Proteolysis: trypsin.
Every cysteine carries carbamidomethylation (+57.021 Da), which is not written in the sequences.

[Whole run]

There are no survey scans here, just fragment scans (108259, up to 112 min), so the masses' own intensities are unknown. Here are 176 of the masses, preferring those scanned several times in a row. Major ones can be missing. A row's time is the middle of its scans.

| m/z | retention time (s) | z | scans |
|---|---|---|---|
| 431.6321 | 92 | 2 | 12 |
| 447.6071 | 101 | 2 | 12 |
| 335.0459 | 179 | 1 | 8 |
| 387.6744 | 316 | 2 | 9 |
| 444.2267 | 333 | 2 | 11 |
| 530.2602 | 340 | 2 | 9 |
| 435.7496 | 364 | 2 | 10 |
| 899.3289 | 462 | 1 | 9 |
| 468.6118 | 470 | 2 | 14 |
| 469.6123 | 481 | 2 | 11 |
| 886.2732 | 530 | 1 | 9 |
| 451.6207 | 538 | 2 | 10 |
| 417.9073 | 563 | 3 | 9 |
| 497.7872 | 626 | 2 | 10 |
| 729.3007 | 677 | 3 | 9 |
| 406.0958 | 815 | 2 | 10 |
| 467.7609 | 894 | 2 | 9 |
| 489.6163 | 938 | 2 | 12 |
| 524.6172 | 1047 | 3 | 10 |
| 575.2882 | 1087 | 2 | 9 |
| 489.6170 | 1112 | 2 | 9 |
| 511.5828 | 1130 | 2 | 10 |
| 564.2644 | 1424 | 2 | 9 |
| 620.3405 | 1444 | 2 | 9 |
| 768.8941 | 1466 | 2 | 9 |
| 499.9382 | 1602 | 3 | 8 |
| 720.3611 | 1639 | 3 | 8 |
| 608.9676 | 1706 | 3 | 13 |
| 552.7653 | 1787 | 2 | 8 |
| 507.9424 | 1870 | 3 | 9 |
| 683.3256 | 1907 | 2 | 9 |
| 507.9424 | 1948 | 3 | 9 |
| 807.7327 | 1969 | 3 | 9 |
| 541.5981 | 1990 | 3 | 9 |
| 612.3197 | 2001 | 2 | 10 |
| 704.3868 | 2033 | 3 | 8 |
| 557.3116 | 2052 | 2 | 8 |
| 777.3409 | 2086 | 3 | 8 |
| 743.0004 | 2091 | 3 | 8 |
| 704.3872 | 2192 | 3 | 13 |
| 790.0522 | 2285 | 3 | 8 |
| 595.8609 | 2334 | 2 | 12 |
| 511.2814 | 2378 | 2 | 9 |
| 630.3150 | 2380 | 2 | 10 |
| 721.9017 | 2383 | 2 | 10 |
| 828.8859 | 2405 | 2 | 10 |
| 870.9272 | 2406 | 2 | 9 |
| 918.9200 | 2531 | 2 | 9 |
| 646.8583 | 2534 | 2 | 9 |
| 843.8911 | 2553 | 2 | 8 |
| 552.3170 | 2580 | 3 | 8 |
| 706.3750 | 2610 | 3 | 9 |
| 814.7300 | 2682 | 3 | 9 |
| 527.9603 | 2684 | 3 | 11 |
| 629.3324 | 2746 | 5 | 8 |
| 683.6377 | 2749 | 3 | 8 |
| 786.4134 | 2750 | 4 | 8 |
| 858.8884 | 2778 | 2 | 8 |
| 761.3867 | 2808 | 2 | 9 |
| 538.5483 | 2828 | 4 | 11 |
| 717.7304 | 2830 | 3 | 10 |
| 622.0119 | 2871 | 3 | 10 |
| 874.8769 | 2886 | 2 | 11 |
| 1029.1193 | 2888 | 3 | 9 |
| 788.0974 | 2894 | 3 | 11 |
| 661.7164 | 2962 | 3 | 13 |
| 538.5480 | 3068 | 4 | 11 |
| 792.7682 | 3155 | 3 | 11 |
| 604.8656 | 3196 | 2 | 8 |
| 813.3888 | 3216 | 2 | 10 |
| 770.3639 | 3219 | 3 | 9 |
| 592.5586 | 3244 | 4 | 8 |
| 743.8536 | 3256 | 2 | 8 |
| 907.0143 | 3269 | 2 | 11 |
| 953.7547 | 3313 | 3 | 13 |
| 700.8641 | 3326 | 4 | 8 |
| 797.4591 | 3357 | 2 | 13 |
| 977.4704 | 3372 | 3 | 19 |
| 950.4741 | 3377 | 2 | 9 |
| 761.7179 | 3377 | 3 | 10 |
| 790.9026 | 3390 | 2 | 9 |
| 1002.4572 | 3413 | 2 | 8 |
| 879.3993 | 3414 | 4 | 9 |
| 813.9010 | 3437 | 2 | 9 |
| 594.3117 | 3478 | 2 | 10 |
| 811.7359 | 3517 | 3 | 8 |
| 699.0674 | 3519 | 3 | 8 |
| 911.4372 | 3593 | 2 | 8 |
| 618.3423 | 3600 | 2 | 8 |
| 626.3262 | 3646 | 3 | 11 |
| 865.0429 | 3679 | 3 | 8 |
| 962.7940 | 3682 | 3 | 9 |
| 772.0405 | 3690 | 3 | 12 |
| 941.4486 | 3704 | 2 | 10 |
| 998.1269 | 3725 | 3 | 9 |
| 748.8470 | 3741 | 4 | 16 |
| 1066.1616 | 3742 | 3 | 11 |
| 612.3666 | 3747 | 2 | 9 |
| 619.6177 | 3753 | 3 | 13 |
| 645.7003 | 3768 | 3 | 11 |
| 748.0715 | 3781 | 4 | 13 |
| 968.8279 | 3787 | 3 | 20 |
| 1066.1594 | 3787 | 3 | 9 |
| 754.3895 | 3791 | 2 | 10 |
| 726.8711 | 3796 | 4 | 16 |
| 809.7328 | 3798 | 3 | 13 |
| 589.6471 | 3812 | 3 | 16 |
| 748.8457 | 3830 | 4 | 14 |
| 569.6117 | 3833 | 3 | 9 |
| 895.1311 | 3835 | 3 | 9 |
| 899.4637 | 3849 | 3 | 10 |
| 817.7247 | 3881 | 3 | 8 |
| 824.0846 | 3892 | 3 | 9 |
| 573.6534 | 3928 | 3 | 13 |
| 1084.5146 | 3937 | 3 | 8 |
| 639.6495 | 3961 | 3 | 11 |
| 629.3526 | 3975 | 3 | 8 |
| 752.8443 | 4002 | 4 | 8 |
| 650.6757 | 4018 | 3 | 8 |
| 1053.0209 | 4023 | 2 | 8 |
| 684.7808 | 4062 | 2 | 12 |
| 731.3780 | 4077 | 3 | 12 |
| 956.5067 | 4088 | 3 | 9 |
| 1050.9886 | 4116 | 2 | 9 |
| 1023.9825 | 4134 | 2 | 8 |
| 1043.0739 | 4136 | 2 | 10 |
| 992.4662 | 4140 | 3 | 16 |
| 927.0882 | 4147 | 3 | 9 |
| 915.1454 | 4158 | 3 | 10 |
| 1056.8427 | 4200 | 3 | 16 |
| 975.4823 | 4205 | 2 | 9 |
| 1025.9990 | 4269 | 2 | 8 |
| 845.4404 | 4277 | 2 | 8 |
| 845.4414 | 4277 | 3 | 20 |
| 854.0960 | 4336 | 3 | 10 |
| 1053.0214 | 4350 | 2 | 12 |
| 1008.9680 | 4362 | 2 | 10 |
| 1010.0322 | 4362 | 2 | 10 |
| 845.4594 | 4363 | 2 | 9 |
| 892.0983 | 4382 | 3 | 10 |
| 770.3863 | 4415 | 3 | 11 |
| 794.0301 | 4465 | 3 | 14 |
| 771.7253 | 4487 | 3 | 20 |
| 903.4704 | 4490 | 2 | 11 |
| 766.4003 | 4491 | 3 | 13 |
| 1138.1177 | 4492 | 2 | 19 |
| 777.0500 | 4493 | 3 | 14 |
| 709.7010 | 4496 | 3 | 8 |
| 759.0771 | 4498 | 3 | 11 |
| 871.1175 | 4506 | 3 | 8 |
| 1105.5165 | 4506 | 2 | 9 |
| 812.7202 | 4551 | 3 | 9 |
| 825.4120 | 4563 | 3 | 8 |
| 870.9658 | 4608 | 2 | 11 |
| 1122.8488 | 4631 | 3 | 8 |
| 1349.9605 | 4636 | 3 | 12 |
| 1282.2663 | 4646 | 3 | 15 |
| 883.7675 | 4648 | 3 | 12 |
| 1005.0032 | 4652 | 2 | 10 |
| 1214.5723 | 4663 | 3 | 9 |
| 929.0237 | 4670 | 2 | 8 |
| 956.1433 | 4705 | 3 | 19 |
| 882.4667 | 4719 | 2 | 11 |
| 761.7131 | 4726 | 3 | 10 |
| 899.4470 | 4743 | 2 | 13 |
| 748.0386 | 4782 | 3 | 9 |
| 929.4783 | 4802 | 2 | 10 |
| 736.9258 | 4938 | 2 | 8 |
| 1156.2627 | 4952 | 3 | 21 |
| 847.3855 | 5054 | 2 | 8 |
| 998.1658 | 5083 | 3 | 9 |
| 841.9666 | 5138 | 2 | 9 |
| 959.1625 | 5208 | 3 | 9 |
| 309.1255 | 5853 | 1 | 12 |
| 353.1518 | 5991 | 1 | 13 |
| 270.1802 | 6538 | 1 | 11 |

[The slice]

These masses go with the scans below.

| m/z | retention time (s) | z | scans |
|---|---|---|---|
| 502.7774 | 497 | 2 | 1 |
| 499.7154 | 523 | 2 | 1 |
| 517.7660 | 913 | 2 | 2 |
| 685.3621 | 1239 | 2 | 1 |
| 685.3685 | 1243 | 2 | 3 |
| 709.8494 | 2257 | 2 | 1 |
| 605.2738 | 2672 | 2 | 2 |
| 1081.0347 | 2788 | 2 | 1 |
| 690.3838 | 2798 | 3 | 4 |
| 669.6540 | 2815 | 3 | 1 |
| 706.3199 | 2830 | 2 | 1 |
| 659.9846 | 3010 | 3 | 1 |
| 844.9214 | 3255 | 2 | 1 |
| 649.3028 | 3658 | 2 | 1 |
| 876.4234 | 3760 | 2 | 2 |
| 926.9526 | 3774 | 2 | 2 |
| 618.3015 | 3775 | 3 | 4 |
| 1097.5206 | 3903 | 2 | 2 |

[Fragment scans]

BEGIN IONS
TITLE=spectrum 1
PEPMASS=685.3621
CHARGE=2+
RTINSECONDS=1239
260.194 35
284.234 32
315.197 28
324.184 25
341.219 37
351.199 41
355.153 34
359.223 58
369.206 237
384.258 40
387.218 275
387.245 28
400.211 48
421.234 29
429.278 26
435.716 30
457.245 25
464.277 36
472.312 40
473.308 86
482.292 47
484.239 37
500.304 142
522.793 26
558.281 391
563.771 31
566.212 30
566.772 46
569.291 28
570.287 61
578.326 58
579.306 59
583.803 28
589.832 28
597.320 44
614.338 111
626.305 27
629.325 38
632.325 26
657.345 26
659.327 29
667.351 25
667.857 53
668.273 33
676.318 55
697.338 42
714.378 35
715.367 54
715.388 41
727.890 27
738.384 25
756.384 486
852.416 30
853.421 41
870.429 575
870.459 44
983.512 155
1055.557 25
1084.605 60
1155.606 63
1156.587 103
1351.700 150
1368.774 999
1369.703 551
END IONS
What each peak is:
y6	558.281
y7 +T	659.327
y8 +P	756.384
y9 +N	870.429
y9²⁺	435.716
y10 +I	983.512
y12 +TA	1155.606
b4	387.218
b5 +I	500.304
b6 +N	614.338
y8-H2O	738.384
y9-H2O	852.416
y9-NH3	853.421
y12-H2O²⁺	569.291
b4-H2O	369.206
b5-H2O	482.292
b6-NH3	597.320
a5	472.312
Ranked matches:
#1 LTTAINPTPAGEGK [0.90]

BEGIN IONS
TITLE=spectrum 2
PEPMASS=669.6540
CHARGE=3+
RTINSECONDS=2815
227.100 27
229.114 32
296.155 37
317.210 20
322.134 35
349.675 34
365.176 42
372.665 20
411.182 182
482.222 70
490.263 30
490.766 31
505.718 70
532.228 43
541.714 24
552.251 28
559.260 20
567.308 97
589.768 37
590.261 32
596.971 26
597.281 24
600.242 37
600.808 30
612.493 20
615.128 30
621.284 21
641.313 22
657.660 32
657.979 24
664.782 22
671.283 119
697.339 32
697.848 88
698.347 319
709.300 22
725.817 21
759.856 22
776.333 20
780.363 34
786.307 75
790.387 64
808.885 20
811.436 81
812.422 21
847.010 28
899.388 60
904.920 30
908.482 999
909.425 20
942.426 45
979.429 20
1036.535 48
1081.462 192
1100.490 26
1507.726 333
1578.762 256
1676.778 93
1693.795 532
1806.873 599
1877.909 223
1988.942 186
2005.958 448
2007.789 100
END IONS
What each peak is:
y3 +AVK	317.210
y5 +SY	567.308
y6 +M	698.347
y6²⁺	349.675
y7 +I	811.436
y8 +P	908.482
y9²⁺ +A	490.263
y10 +G	1036.535
y13²⁺ +GHY	697.339
y14 +N	1507.726
y15 +A	1578.762
y16 +D	1693.795
y17 +L	1806.873
y18 +A	1877.909
b7	671.283
y16-NH3	1676.778
b3-H2O	296.155
b4-H2O	411.182
b5-H2O	482.222
b10-H2O²⁺	505.718
b11-H2O	1081.462
b12-H2O²⁺	589.768
b12-NH3²⁺	590.261
internal-LD	229.114
internal-SYA	322.134
y9²⁺ M+1	490.766
Ranked matches:
#1 EALDANGHYGAPIMSYAVK [0.99]

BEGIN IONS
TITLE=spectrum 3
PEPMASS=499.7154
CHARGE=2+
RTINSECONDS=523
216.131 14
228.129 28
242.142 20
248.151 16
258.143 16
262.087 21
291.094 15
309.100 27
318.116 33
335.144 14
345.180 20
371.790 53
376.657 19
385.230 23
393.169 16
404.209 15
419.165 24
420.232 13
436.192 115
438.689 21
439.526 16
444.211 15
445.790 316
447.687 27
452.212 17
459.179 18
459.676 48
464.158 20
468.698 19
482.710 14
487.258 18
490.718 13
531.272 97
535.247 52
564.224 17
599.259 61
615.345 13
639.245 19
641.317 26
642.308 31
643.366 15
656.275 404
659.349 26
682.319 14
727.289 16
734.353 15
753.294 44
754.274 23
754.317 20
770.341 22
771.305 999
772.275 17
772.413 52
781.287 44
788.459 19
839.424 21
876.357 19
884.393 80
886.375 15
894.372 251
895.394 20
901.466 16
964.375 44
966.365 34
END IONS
What each peak is:
y2 +CR	335.144
y3 +T	436.192
y4 +Y	599.259
y5 +G	656.275
y6 +D	771.305
y7 +L	884.393
b2 +NL	228.129
y2-NH3	318.116
y3-NH3	419.165
y5-NH3	639.245
y6-H2O	753.294
y6-NH3	754.274
prec-H2O²⁺	490.718
Ranked matches:
#1 NLDGYTCR [0.99]

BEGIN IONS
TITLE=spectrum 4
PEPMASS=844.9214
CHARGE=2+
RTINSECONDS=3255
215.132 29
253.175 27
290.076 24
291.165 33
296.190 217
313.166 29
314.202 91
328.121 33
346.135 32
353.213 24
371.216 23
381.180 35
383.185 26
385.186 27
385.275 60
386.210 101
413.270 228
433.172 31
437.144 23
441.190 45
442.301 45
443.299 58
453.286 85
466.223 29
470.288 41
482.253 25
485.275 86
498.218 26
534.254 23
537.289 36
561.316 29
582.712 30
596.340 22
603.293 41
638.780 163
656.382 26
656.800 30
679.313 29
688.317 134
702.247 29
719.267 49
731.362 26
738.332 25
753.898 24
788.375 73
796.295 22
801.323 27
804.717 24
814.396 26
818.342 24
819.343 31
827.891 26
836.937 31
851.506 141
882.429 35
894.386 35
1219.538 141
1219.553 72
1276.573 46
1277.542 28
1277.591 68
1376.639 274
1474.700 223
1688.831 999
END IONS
What each peak is:
y3 +GSK	291.165
y8	894.386
y11 +PEV	1219.553
y12 +G	1276.573
y12²⁺	638.780
y13²⁺ +V	688.317
y14 +V	1474.700
y15²⁺ +T	788.375
b3 +ITV	314.202
b4 +V	413.270
b5 +G	470.288
y13-H2O²⁺	679.313
b3-H2O	296.190
a5	442.301
prec	1688.831
internal-VVGP	353.213
Ranked matches:
#1 ITVVGPEVDDMELGSK [0.85]
#2 ITVVGPDVDEMELGSK [0.05]

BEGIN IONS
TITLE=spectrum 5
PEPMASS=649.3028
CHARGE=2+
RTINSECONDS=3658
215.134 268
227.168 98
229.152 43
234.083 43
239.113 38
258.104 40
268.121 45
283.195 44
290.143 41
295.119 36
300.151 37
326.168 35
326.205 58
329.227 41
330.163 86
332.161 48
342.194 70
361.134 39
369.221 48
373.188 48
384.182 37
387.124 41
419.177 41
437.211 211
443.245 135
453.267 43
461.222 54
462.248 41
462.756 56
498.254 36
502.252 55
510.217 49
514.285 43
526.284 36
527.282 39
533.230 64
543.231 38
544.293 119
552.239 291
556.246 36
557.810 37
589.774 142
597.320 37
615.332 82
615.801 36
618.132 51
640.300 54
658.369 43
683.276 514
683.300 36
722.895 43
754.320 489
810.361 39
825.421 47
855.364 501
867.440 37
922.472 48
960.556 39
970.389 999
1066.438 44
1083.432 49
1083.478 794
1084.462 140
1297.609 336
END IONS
What each peak is:
y2 +DR	290.143
y3 +F	437.211
y4 +D	552.239
y5 +M	683.276
y6 +A	754.320
y7 +T	855.364
y8 +D	970.389
y9 +L	1083.478
b4	443.245
b5 +T	544.293
b6 +A	615.332
y7-H2O²⁺	419.177
y9-NH3	1066.438
y9-H2O²⁺	533.230
y10-H2O²⁺	589.774
b5-H2O	526.284
b6-H2O	597.320
prec-H2O²⁺	640.300
prec	1297.609
internal-LDT	330.163
Ranked matches:
#1 TLLDTAMDFDR [0.99]

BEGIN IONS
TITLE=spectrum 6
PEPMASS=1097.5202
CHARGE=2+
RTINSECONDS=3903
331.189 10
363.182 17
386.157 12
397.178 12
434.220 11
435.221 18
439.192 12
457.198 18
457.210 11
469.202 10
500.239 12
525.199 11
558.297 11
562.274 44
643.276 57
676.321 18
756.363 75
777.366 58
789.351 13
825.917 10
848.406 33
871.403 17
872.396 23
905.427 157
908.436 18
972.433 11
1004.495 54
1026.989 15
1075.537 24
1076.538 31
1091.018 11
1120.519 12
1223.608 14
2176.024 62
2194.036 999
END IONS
What each peak is:
y3 +TDK	363.182
y4 +A	434.220
y6 +GA	562.274
y7 +N	676.321
y8 +T	777.366
y9 +A	848.406
y10 +G	905.427
y11 +V	1004.495
y12 +A	1075.537
b5	457.210
b6 +W	643.276
b7 +L	756.363
b8 +D	871.403
b9 +T	972.433
b5-H2O	439.192
prec	2194.036
y12 M+1	1076.538
Ranked matches:
#1 AAGQEWLDTFAVGATNGAATDK [0.99]

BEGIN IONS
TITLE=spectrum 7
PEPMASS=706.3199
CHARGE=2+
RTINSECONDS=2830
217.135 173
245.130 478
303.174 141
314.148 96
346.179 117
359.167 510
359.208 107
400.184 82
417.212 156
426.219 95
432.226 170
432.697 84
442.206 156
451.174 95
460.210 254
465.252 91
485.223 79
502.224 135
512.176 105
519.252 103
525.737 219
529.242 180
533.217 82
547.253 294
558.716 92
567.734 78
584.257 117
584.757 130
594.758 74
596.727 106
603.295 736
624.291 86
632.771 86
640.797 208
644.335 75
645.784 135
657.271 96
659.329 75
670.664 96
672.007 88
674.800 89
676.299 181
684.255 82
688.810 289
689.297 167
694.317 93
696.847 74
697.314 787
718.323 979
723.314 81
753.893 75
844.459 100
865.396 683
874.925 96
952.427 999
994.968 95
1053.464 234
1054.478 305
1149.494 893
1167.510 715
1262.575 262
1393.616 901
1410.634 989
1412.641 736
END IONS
What each peak is:
y3 +GAR	303.174
y4 +N	417.212
y5 +W	603.295
y6 +D	718.323
y7 +F	865.396
y8 +S	952.427
y9 +T	1053.464
y10 +N	1167.510
y10²⁺	584.257
y11²⁺ +L	640.797
b2 +ML	245.130
b3 +N	359.167
b4 +T	460.210
b5 +S	547.253
b6 +F	694.317
y4-NH3	400.184
y10-H2O	1149.494
y11-H2O	1262.575
b4-H2O	442.206
b5-H2O	529.242
b6-H2O	676.299
a2	217.135
a4	432.226
a5	519.252
prec-H2O²⁺	697.314
y10²⁺ M+1	584.757
Ranked matches:
#1 MLNTSFDWNGAR [0.99]

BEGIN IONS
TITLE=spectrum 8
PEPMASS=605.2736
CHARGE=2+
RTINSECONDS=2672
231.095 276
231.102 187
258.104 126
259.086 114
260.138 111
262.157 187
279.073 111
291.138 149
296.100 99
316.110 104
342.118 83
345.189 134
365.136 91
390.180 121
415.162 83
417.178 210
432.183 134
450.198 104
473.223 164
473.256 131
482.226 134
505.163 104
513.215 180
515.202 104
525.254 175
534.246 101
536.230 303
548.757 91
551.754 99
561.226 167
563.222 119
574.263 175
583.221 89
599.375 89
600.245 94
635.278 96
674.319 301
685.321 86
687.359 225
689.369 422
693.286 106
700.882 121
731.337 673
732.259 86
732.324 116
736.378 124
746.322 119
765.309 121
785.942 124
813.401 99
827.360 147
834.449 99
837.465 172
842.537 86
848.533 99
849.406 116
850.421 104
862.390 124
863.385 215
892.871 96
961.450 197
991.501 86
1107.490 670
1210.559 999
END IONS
What each peak is:
y5	536.230
y8 +EAL	849.406
b5	561.226
b6 +L	674.319
b7 +G	731.337
b8 +M	862.390
b9 +V	961.450
y2-H2O	231.095
internal-GMVE	417.178
Ranked matches:
#1 MTQEALGMVET [0.99]

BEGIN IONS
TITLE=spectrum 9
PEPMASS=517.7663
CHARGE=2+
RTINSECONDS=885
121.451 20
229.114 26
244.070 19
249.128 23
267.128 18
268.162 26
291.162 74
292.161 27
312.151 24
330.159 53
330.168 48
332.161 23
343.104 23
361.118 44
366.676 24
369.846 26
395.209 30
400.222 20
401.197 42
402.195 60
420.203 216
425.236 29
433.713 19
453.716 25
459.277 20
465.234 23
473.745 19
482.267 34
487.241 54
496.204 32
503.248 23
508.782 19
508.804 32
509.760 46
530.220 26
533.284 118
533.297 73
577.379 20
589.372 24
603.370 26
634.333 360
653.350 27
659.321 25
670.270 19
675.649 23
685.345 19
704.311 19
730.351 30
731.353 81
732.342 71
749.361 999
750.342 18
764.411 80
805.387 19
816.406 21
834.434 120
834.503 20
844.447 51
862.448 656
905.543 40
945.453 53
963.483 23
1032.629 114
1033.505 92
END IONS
What each peak is:
y3 +SGK	291.162
y4 +E	420.203
y5 +I	533.297
y6 +T	634.333
y7 +D	749.361
y8 +L	862.448
y9 +T	963.483
b4	401.197
y4-H2O	402.195
y7-H2O	731.353
y7-NH3	732.342
y7-NH3²⁺	366.676
y8-H2O	844.447
y9-NH3²⁺	473.745
b3-H2O	268.162
internal-LD	229.114
Ranked matches:
#1 ATLDTIESGK [0.99]

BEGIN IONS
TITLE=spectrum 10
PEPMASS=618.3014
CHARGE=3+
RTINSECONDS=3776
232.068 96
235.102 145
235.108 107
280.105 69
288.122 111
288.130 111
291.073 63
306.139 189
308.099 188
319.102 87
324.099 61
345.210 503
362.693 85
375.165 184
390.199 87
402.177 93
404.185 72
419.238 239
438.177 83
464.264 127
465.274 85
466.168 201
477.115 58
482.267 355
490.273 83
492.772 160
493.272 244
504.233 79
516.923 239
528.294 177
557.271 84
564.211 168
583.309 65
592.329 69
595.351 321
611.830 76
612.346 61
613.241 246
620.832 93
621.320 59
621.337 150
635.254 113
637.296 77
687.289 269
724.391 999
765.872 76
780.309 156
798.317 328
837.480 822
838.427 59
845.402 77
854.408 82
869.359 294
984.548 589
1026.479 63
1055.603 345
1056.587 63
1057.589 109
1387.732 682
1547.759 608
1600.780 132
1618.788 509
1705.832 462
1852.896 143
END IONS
What each peak is:
y3 +PTK	345.210
y4 +H	482.267
y5 +L	595.351
y6 +E	724.391
y7 +L	837.480
y7²⁺	419.238
y8 +F	984.548
y8²⁺	492.772
y9 +A	1055.603
y9²⁺	528.294
y10²⁺ +Q	592.329
y11²⁺ +G	620.832
y12 +F	1387.732
y13 +C	1547.759
y14 +A	1618.788
y15 +S	1705.832
b2 +FS	235.108
b3 +A	306.139
b4 +C	466.168
b5 +F	613.241
b7 +GQ	798.317
b8 +A	869.359
y4-H2O	464.264
y10-H2O²⁺	583.309
y11-H2O²⁺	611.830
y13-NH3²⁺	765.872
y14-H2O	1600.780
b3-H2O	288.130
b7-H2O	780.309
b15-NH3²⁺	845.402
a4	438.177
prec	1852.896
internal-SAC	319.102
internal-FLE	390.199
internal-LELH	493.272
Ranked matches:
#1 FSACFGQAFLELHPTK [0.99]

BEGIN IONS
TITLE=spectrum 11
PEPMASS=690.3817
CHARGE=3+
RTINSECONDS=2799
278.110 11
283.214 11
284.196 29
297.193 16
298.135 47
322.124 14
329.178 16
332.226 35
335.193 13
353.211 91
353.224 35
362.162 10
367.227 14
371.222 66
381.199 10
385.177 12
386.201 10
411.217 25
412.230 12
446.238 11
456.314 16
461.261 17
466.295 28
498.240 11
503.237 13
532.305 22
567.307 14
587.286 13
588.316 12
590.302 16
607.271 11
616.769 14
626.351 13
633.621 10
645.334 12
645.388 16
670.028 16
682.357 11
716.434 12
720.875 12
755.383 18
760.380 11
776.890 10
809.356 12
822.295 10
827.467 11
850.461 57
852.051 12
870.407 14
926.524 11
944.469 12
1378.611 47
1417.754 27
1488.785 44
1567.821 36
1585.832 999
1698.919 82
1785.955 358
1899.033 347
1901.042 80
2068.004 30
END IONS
What each peak is:
y3 +GKK	332.226
y5 +AE	532.305
y6 +I	645.388
y7 +A	716.434
y11²⁺	588.316
y13 +EI	1417.754
y14 +A	1488.785
y15 +P	1585.832
y16 +I	1698.919
y17 +S	1785.955
y18 +I	1899.033
b3 +AVI	284.196
b4 +S	371.222
y15-H2O	1567.821
b5-H2O	466.295
internal-AEGK	386.201
internal-PAEISK	626.351
Ranked matches:
#1 AVISIPAEISKEDAIAEGKK [0.99]

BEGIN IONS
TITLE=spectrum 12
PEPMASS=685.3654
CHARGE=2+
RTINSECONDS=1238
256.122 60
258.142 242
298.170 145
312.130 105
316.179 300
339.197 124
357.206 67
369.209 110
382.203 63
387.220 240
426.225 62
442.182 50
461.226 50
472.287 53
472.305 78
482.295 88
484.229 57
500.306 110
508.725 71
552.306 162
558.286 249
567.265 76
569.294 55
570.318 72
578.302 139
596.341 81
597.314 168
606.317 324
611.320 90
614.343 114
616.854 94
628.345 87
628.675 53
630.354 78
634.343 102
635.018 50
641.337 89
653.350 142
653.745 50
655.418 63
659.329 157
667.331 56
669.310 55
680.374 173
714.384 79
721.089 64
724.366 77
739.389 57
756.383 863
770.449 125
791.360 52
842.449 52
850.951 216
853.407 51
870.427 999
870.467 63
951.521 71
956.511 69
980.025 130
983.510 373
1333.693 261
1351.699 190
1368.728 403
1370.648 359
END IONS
Same precursor as scan 1 and at about the same time. The peaks in common include scan 1's b4, b5, b6, y6, y7, y8, y9 and y10.
What each peak is:
y5	461.226
y6 +P	558.286
y7 +T	659.329
y8 +P	756.383
y9 +N	870.427
y10 +I	983.510
y12²⁺ +TA	578.302
b4	387.220
b5 +I	500.306
b6 +N	614.343
y9-NH3	853.407
y12-H2O²⁺	569.294
b3-H2O	298.170
b4-H2O	369.209
b5-H2O	482.295
b6-H2O	596.341
b6-NH3	597.314
Ranked matches:
#1 LTTAINPTPAGEGK [0.90]

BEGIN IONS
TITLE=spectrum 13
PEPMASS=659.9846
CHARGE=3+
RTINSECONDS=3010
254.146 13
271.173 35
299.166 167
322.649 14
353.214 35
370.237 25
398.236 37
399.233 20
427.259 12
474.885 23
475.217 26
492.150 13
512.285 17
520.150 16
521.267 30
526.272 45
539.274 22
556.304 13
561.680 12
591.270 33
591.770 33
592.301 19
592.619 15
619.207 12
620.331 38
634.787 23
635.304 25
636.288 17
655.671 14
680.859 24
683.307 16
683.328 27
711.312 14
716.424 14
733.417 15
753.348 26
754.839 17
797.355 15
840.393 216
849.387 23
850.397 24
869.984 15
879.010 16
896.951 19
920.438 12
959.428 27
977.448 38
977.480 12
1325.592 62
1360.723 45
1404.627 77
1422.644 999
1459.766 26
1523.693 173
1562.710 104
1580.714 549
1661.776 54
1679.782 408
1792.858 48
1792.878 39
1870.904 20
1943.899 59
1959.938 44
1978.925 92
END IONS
What each peak is:
y4	526.272
y7 +HGE	849.387
y8 +A	920.438
y9 +G	977.448
y11²⁺ +GF	591.270
y12²⁺ +S	634.787
y13 +G	1325.592
y14 +P	1422.644
y15 +T	1523.693
y16 +G	1580.714
y17 +V	1679.782
y17²⁺	840.393
y18 +I	1792.878
b3 +ANI	299.166
b4 +V	398.236
b6 +GT	556.304
y9-H2O	959.428
y14-H2O	1404.627
y15-H2O²⁺	753.348
y16-H2O	1562.710
y17-H2O	1661.776
b6-NH3	539.274
a3	271.173
y11²⁺ M+1	591.770
y7 M+1	850.397
Ranked matches:
#1 ANIVGTPGSGFGAHGEGFFR [0.99]

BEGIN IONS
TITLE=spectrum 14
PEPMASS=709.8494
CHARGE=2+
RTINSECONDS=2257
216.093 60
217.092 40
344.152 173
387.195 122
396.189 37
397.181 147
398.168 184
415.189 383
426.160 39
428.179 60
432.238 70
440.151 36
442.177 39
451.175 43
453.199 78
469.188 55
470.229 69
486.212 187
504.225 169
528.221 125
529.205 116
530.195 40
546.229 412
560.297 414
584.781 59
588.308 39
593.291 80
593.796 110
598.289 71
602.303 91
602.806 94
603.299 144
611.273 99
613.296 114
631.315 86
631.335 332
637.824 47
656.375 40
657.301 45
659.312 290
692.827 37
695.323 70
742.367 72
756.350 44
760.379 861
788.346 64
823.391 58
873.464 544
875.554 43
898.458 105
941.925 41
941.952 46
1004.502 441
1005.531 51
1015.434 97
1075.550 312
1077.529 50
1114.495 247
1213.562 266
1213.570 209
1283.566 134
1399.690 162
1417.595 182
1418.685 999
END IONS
What each peak is:
y4	432.238
y6 +GA	560.297
y7 +A	631.335
y8 +E	760.379
y9 +I	873.464
y10 +M	1004.502
y11 +A	1075.550
y12²⁺ +Q	602.303
y13²⁺ +A	637.824
b3 +SGA	216.093
b4 +Q	344.152
b5 +A	415.189
b6 +M	546.229
b7 +I	659.312
b8 +E	788.346
y8-H2O	742.367
y12-H2O²⁺	593.291
y12-NH3²⁺	593.796
b5-H2O	397.181
b5-NH3	398.168
b6-H2O	528.221
b6-NH3	529.205
a5	387.195
a7	631.315
prec	1418.685
y12²⁺ M+1	602.806
Ranked matches:
#1 SGAQAMIEAGADAVK [0.99]

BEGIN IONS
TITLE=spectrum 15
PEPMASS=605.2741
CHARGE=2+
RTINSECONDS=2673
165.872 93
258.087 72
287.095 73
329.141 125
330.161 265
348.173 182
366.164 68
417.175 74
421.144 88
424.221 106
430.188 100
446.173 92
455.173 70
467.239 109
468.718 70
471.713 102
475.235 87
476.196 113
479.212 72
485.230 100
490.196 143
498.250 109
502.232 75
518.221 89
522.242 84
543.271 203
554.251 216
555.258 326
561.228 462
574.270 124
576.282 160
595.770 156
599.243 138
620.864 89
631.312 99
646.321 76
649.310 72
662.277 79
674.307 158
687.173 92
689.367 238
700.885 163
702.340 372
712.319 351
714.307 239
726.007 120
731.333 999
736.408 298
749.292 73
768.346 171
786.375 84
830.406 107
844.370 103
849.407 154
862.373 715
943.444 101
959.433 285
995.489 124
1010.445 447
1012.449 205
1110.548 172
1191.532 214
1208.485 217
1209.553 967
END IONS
The same precursor as scan 8 and at about the same time. The peaks in common include that scan's b5, b6, b7 and b8.
What each peak is:
y3 +VET	348.173
y4 +M	479.212
y6 +LG	649.310
b4	490.196
b5 +A	561.228
b6 +L	674.307
b7 +G	731.333
b8 +M	862.373
y3-H2O	330.161
y5-H2O	518.221
y6-H2O	631.312
y7-H2O	702.340
y9-H2O	959.433
b7-NH3	714.307
b8-H2O	844.370
a6	646.321
internal-QEA	329.141
internal-GMVE	417.175
internal-TQEA	430.188
Ranked matches:
#1 MTQEALGMVET [0.99]

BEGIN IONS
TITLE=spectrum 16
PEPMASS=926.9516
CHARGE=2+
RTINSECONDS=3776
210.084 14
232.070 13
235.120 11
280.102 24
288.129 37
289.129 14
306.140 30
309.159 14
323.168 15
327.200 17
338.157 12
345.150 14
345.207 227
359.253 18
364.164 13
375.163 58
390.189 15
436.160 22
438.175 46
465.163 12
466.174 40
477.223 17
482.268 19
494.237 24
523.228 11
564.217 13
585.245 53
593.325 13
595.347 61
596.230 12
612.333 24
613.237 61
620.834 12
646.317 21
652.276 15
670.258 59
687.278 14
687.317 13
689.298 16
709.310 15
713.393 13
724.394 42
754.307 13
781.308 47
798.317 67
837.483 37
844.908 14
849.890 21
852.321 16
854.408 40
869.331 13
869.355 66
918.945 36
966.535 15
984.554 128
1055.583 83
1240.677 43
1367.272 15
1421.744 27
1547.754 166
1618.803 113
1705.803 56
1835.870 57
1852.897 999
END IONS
Same neutral mass as scan 10, in a different charge state and at about the same time. The peaks in common include that scan's y6, y7, y8, y9, y11²⁺, y13, y14 and y15.
What each peak is:
y3 +PTK	345.207
y4 +H	482.268
y5 +L	595.347
y6 +E	724.394
y7 +L	837.483
y8 +F	984.554
y9 +A	1055.583
y11 +GQ	1240.677
y11²⁺	620.834
y13 +CF	1547.754
y14 +A	1618.803
y15 +S	1705.803
b3 +FSA	306.140
b4 +C	466.174
b5 +F	613.237
b6 +G	670.258
b7 +Q	798.317
b8 +A	869.355
y3-H2O	327.200
y8-H2O	966.535
y11-NH3²⁺	612.333
b3-H2O	288.129
b7-NH3	781.308
b8-NH3	852.321
b15-H2O²⁺	844.908
a4	438.175
a5	585.245
prec	1852.897
internal-ACFG	436.160
Ranked matches:
#1 FSACFGQAFLELHPTK [0.99]

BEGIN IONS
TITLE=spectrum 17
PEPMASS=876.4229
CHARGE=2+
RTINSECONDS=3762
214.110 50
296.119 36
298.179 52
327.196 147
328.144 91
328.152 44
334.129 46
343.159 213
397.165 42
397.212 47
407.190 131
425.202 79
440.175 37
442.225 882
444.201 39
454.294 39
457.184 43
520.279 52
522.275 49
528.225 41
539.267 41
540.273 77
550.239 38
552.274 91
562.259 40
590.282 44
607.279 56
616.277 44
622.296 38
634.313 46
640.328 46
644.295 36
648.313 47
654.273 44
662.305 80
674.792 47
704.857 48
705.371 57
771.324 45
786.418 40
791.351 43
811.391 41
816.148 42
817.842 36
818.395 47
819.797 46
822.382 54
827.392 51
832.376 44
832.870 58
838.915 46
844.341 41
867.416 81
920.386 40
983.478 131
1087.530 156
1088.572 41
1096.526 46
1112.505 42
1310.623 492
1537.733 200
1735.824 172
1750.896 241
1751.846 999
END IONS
What each peak is:
y3 +MEK	407.190
y4 +L	520.279
y8	983.478
y9 +E	1112.505
y10²⁺ +T	607.279
y11 +P	1310.623
b3 +VNL	327.196
b4 +D	442.225
b6 +PT	640.328
y14-NH3²⁺	818.395
b4-NH3	425.202
prec-H2O²⁺	867.416
prec	1751.846
internal-NLD	343.159
Ranked matches:
#1 VNLDPTESVNYLMEK [0.90]

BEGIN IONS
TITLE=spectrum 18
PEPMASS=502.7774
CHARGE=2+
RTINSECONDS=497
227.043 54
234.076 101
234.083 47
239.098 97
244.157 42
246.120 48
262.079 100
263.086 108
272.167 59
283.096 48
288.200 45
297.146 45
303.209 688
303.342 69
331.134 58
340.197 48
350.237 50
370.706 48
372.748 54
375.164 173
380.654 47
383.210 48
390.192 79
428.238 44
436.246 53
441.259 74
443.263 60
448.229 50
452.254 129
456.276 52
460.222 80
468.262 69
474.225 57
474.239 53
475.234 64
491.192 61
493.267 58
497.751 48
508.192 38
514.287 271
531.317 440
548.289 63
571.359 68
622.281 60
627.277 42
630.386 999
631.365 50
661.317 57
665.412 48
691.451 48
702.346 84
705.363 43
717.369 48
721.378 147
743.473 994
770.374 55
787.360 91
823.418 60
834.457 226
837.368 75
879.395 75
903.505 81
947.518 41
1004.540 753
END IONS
What each peak is:
y2 +KR	303.209
y4 +ID	531.317
y5 +V	630.386
y6 +L	743.473
y7 +C	903.505
y7²⁺	452.254
b2 +TC	262.079
b3 +L	375.164
b4 +V	474.239
b6 +ID	702.346
y4-NH3	514.287
internal-VIDK	456.276
Ranked matches:
#1 TCLVIDKR [0.70]

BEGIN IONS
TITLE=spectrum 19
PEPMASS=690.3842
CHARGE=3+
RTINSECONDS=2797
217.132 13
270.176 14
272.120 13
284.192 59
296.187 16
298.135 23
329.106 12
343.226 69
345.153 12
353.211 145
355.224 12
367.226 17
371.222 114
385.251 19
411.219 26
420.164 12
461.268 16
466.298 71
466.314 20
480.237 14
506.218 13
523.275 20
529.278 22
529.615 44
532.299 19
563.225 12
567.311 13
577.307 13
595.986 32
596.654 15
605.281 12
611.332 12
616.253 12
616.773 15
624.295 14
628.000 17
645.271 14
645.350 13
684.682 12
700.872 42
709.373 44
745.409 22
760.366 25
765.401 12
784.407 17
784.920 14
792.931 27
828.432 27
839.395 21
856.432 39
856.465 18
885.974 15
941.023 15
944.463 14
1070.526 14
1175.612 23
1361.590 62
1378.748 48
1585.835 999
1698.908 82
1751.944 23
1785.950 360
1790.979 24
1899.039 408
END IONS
Same precursor as scan 11 and at about the same time. The peaks in common include scan 11's b3, b4, y5, y15, y16, y17 and y18.
What each peak is:
y4	461.268
y5 +A	532.299
y11	1175.612
y13²⁺ +EI	709.373
y15 +PA	1585.835
y16 +I	1698.908
y17 +S	1785.950
y17³⁺	595.986
y18 +I	1899.039
b3 +AVI	284.192
b4 +S	371.222
y13-NH3²⁺	700.872
y15-H2O²⁺	784.407
y15-NH3²⁺	784.920
y18-H2O²⁺	941.023
b4-H2O	353.211
b5-H2O	466.298
b12-NH3²⁺	611.332
internal-PAE	298.135
internal-IPAE	411.219
Ranked matches:
#1 AVISIPAEISKEDAIAEGKK [0.90]

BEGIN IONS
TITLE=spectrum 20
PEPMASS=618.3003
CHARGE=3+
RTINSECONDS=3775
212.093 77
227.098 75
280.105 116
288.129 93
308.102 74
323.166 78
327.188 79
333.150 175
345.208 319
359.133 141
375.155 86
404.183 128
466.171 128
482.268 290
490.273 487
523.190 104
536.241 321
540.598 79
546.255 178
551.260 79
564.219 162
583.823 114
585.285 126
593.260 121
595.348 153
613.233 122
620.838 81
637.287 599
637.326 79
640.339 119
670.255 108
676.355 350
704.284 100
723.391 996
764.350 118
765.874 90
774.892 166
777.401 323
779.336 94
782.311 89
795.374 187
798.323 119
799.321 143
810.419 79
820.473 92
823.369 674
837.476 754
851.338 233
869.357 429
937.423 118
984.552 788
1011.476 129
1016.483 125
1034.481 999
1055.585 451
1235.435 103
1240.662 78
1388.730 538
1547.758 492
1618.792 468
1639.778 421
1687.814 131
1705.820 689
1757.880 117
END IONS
The same precursor as scan 10 and at about the same time. Shared peaks include that scan's y5, y7, y8, y9, y11²⁺, y13, y14 and y15.
What each peak is:
y3 +PTK	345.208
y4 +H	482.268
y5 +L	595.348
y7 +LE	837.476
y8 +F	984.552
y9 +A	1055.585
y11 +GQ	1240.662
y11²⁺	620.838
y13 +CF	1547.758
y14 +A	1618.792
y15 +S	1705.820
b4	466.171
b5 +F	613.233
b6 +G	670.255
b7 +Q	798.323
b8 +A	869.357
y10-NH3²⁺	583.823
y13-NH3²⁺	765.874
y15-H2O	1687.814
b3-H2O	288.129
b8-H2O	851.338
Ranked matches:
#1 FSACFGQAFLELHPTK [0.99]

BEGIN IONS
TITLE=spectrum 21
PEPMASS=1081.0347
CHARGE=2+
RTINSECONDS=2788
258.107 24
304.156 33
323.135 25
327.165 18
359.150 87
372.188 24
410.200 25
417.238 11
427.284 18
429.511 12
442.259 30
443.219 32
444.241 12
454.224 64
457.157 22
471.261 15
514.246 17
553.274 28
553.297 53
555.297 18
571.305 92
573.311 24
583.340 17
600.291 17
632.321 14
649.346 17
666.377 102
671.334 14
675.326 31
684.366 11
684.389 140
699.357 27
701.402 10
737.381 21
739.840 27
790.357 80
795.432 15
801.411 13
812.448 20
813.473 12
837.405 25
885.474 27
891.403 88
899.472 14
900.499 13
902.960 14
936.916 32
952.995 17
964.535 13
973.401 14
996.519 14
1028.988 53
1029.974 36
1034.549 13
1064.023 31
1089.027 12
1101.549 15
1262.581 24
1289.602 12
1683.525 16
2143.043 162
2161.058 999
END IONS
What each peak is:
y2 +ER	304.156
y3 +I	417.238
y5 +EE	675.326
y6 +D	790.357
y7 +T	891.403
y11	1262.581
b2 +EQ	258.107
b3 +T	359.150
b5 +IV	571.305
b6 +I	684.389
b7 +Q	812.448
b8 +S	899.472
b4-H2O	454.224
b5-H2O	553.297
b6-H2O	666.377
b7-NH3	795.432
prec	2161.058
internal-NSGL	372.188
internal-IQSN	443.219
Ranked matches:
#1 EQTIVIQSNSGLTDEEIER [0.99]

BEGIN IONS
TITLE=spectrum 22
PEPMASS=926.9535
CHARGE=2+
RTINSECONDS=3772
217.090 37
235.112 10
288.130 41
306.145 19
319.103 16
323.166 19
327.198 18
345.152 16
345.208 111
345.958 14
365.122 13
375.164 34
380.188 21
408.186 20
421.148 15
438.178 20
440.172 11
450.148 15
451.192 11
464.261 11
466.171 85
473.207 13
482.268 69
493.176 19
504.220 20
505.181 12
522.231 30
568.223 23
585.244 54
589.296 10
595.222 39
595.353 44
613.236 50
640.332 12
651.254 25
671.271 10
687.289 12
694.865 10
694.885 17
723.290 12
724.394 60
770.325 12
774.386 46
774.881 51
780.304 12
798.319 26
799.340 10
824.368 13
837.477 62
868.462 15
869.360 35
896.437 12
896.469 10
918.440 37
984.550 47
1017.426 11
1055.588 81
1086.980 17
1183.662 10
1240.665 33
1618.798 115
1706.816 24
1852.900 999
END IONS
The same precursor as scan 16 and at about the same time. Recurring here: scan 16's y4, y5, y6, y7, y8, y9, y11 and y14.
What each peak is:
y3 +PTK	345.208
y4 +H	482.268
y5 +L	595.353
y6 +E	724.394
y7 +L	837.477
y8 +F	984.550
y9 +A	1055.588
y10 +Q	1183.662
y11 +G	1240.665
y13²⁺ +CF	774.386
y14 +A	1618.798
b2 +FS	235.112
b3 +A	306.145
b4 +C	466.171
b5 +F	613.236
b7 +GQ	798.319
b8 +A	869.360
b15	1706.816
y3-H2O	327.198
y4-H2O	464.261
b3-H2O	288.130
b5-H2O	595.222
b7-H2O	780.304
a4	438.178
a5	585.244
a7	770.325
prec-NH3²⁺	918.440
prec	1852.900
y13²⁺ M+1	774.881
Ranked matches:
#1 FSACFGQAFLELHPTK [0.99]

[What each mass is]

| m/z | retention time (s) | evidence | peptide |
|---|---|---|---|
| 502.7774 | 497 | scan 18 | TCLVIDKR (uncertain) |
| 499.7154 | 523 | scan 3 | NLDGYTCR |
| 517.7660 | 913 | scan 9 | ATLDTIESGK |
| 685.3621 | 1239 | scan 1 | LTTAINPTPAGEGK |
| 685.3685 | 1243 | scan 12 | LTTAINPTPAGEGK |
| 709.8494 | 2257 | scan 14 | SGAQAMIEAGADAVK |
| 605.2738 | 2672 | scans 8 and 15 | MTQEALGMVET |
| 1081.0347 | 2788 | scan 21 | EQTIVIQSNSGLTDEEIER |
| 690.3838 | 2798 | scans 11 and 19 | AVISIPAEISKEDAIAEGKK |
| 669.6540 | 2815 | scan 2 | EALDANGHYGAPIMSYAVK |
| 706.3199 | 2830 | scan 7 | MLNTSFDWNGAR |
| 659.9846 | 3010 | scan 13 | ANIVGTPGSGFGAHGEGFFR |
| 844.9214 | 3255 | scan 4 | ITVVGPEVDDMELGSK |
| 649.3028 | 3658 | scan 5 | TLLDTAMDFDR |
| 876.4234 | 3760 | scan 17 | VNLDPTESVNYLMEK |
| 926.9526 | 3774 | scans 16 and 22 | FSACFGQAFLELHPTK |
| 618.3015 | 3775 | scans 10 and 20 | FSACFGQAFLELHPTK |
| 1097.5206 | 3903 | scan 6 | AAGQEWLDTFAVGATNGAATDK |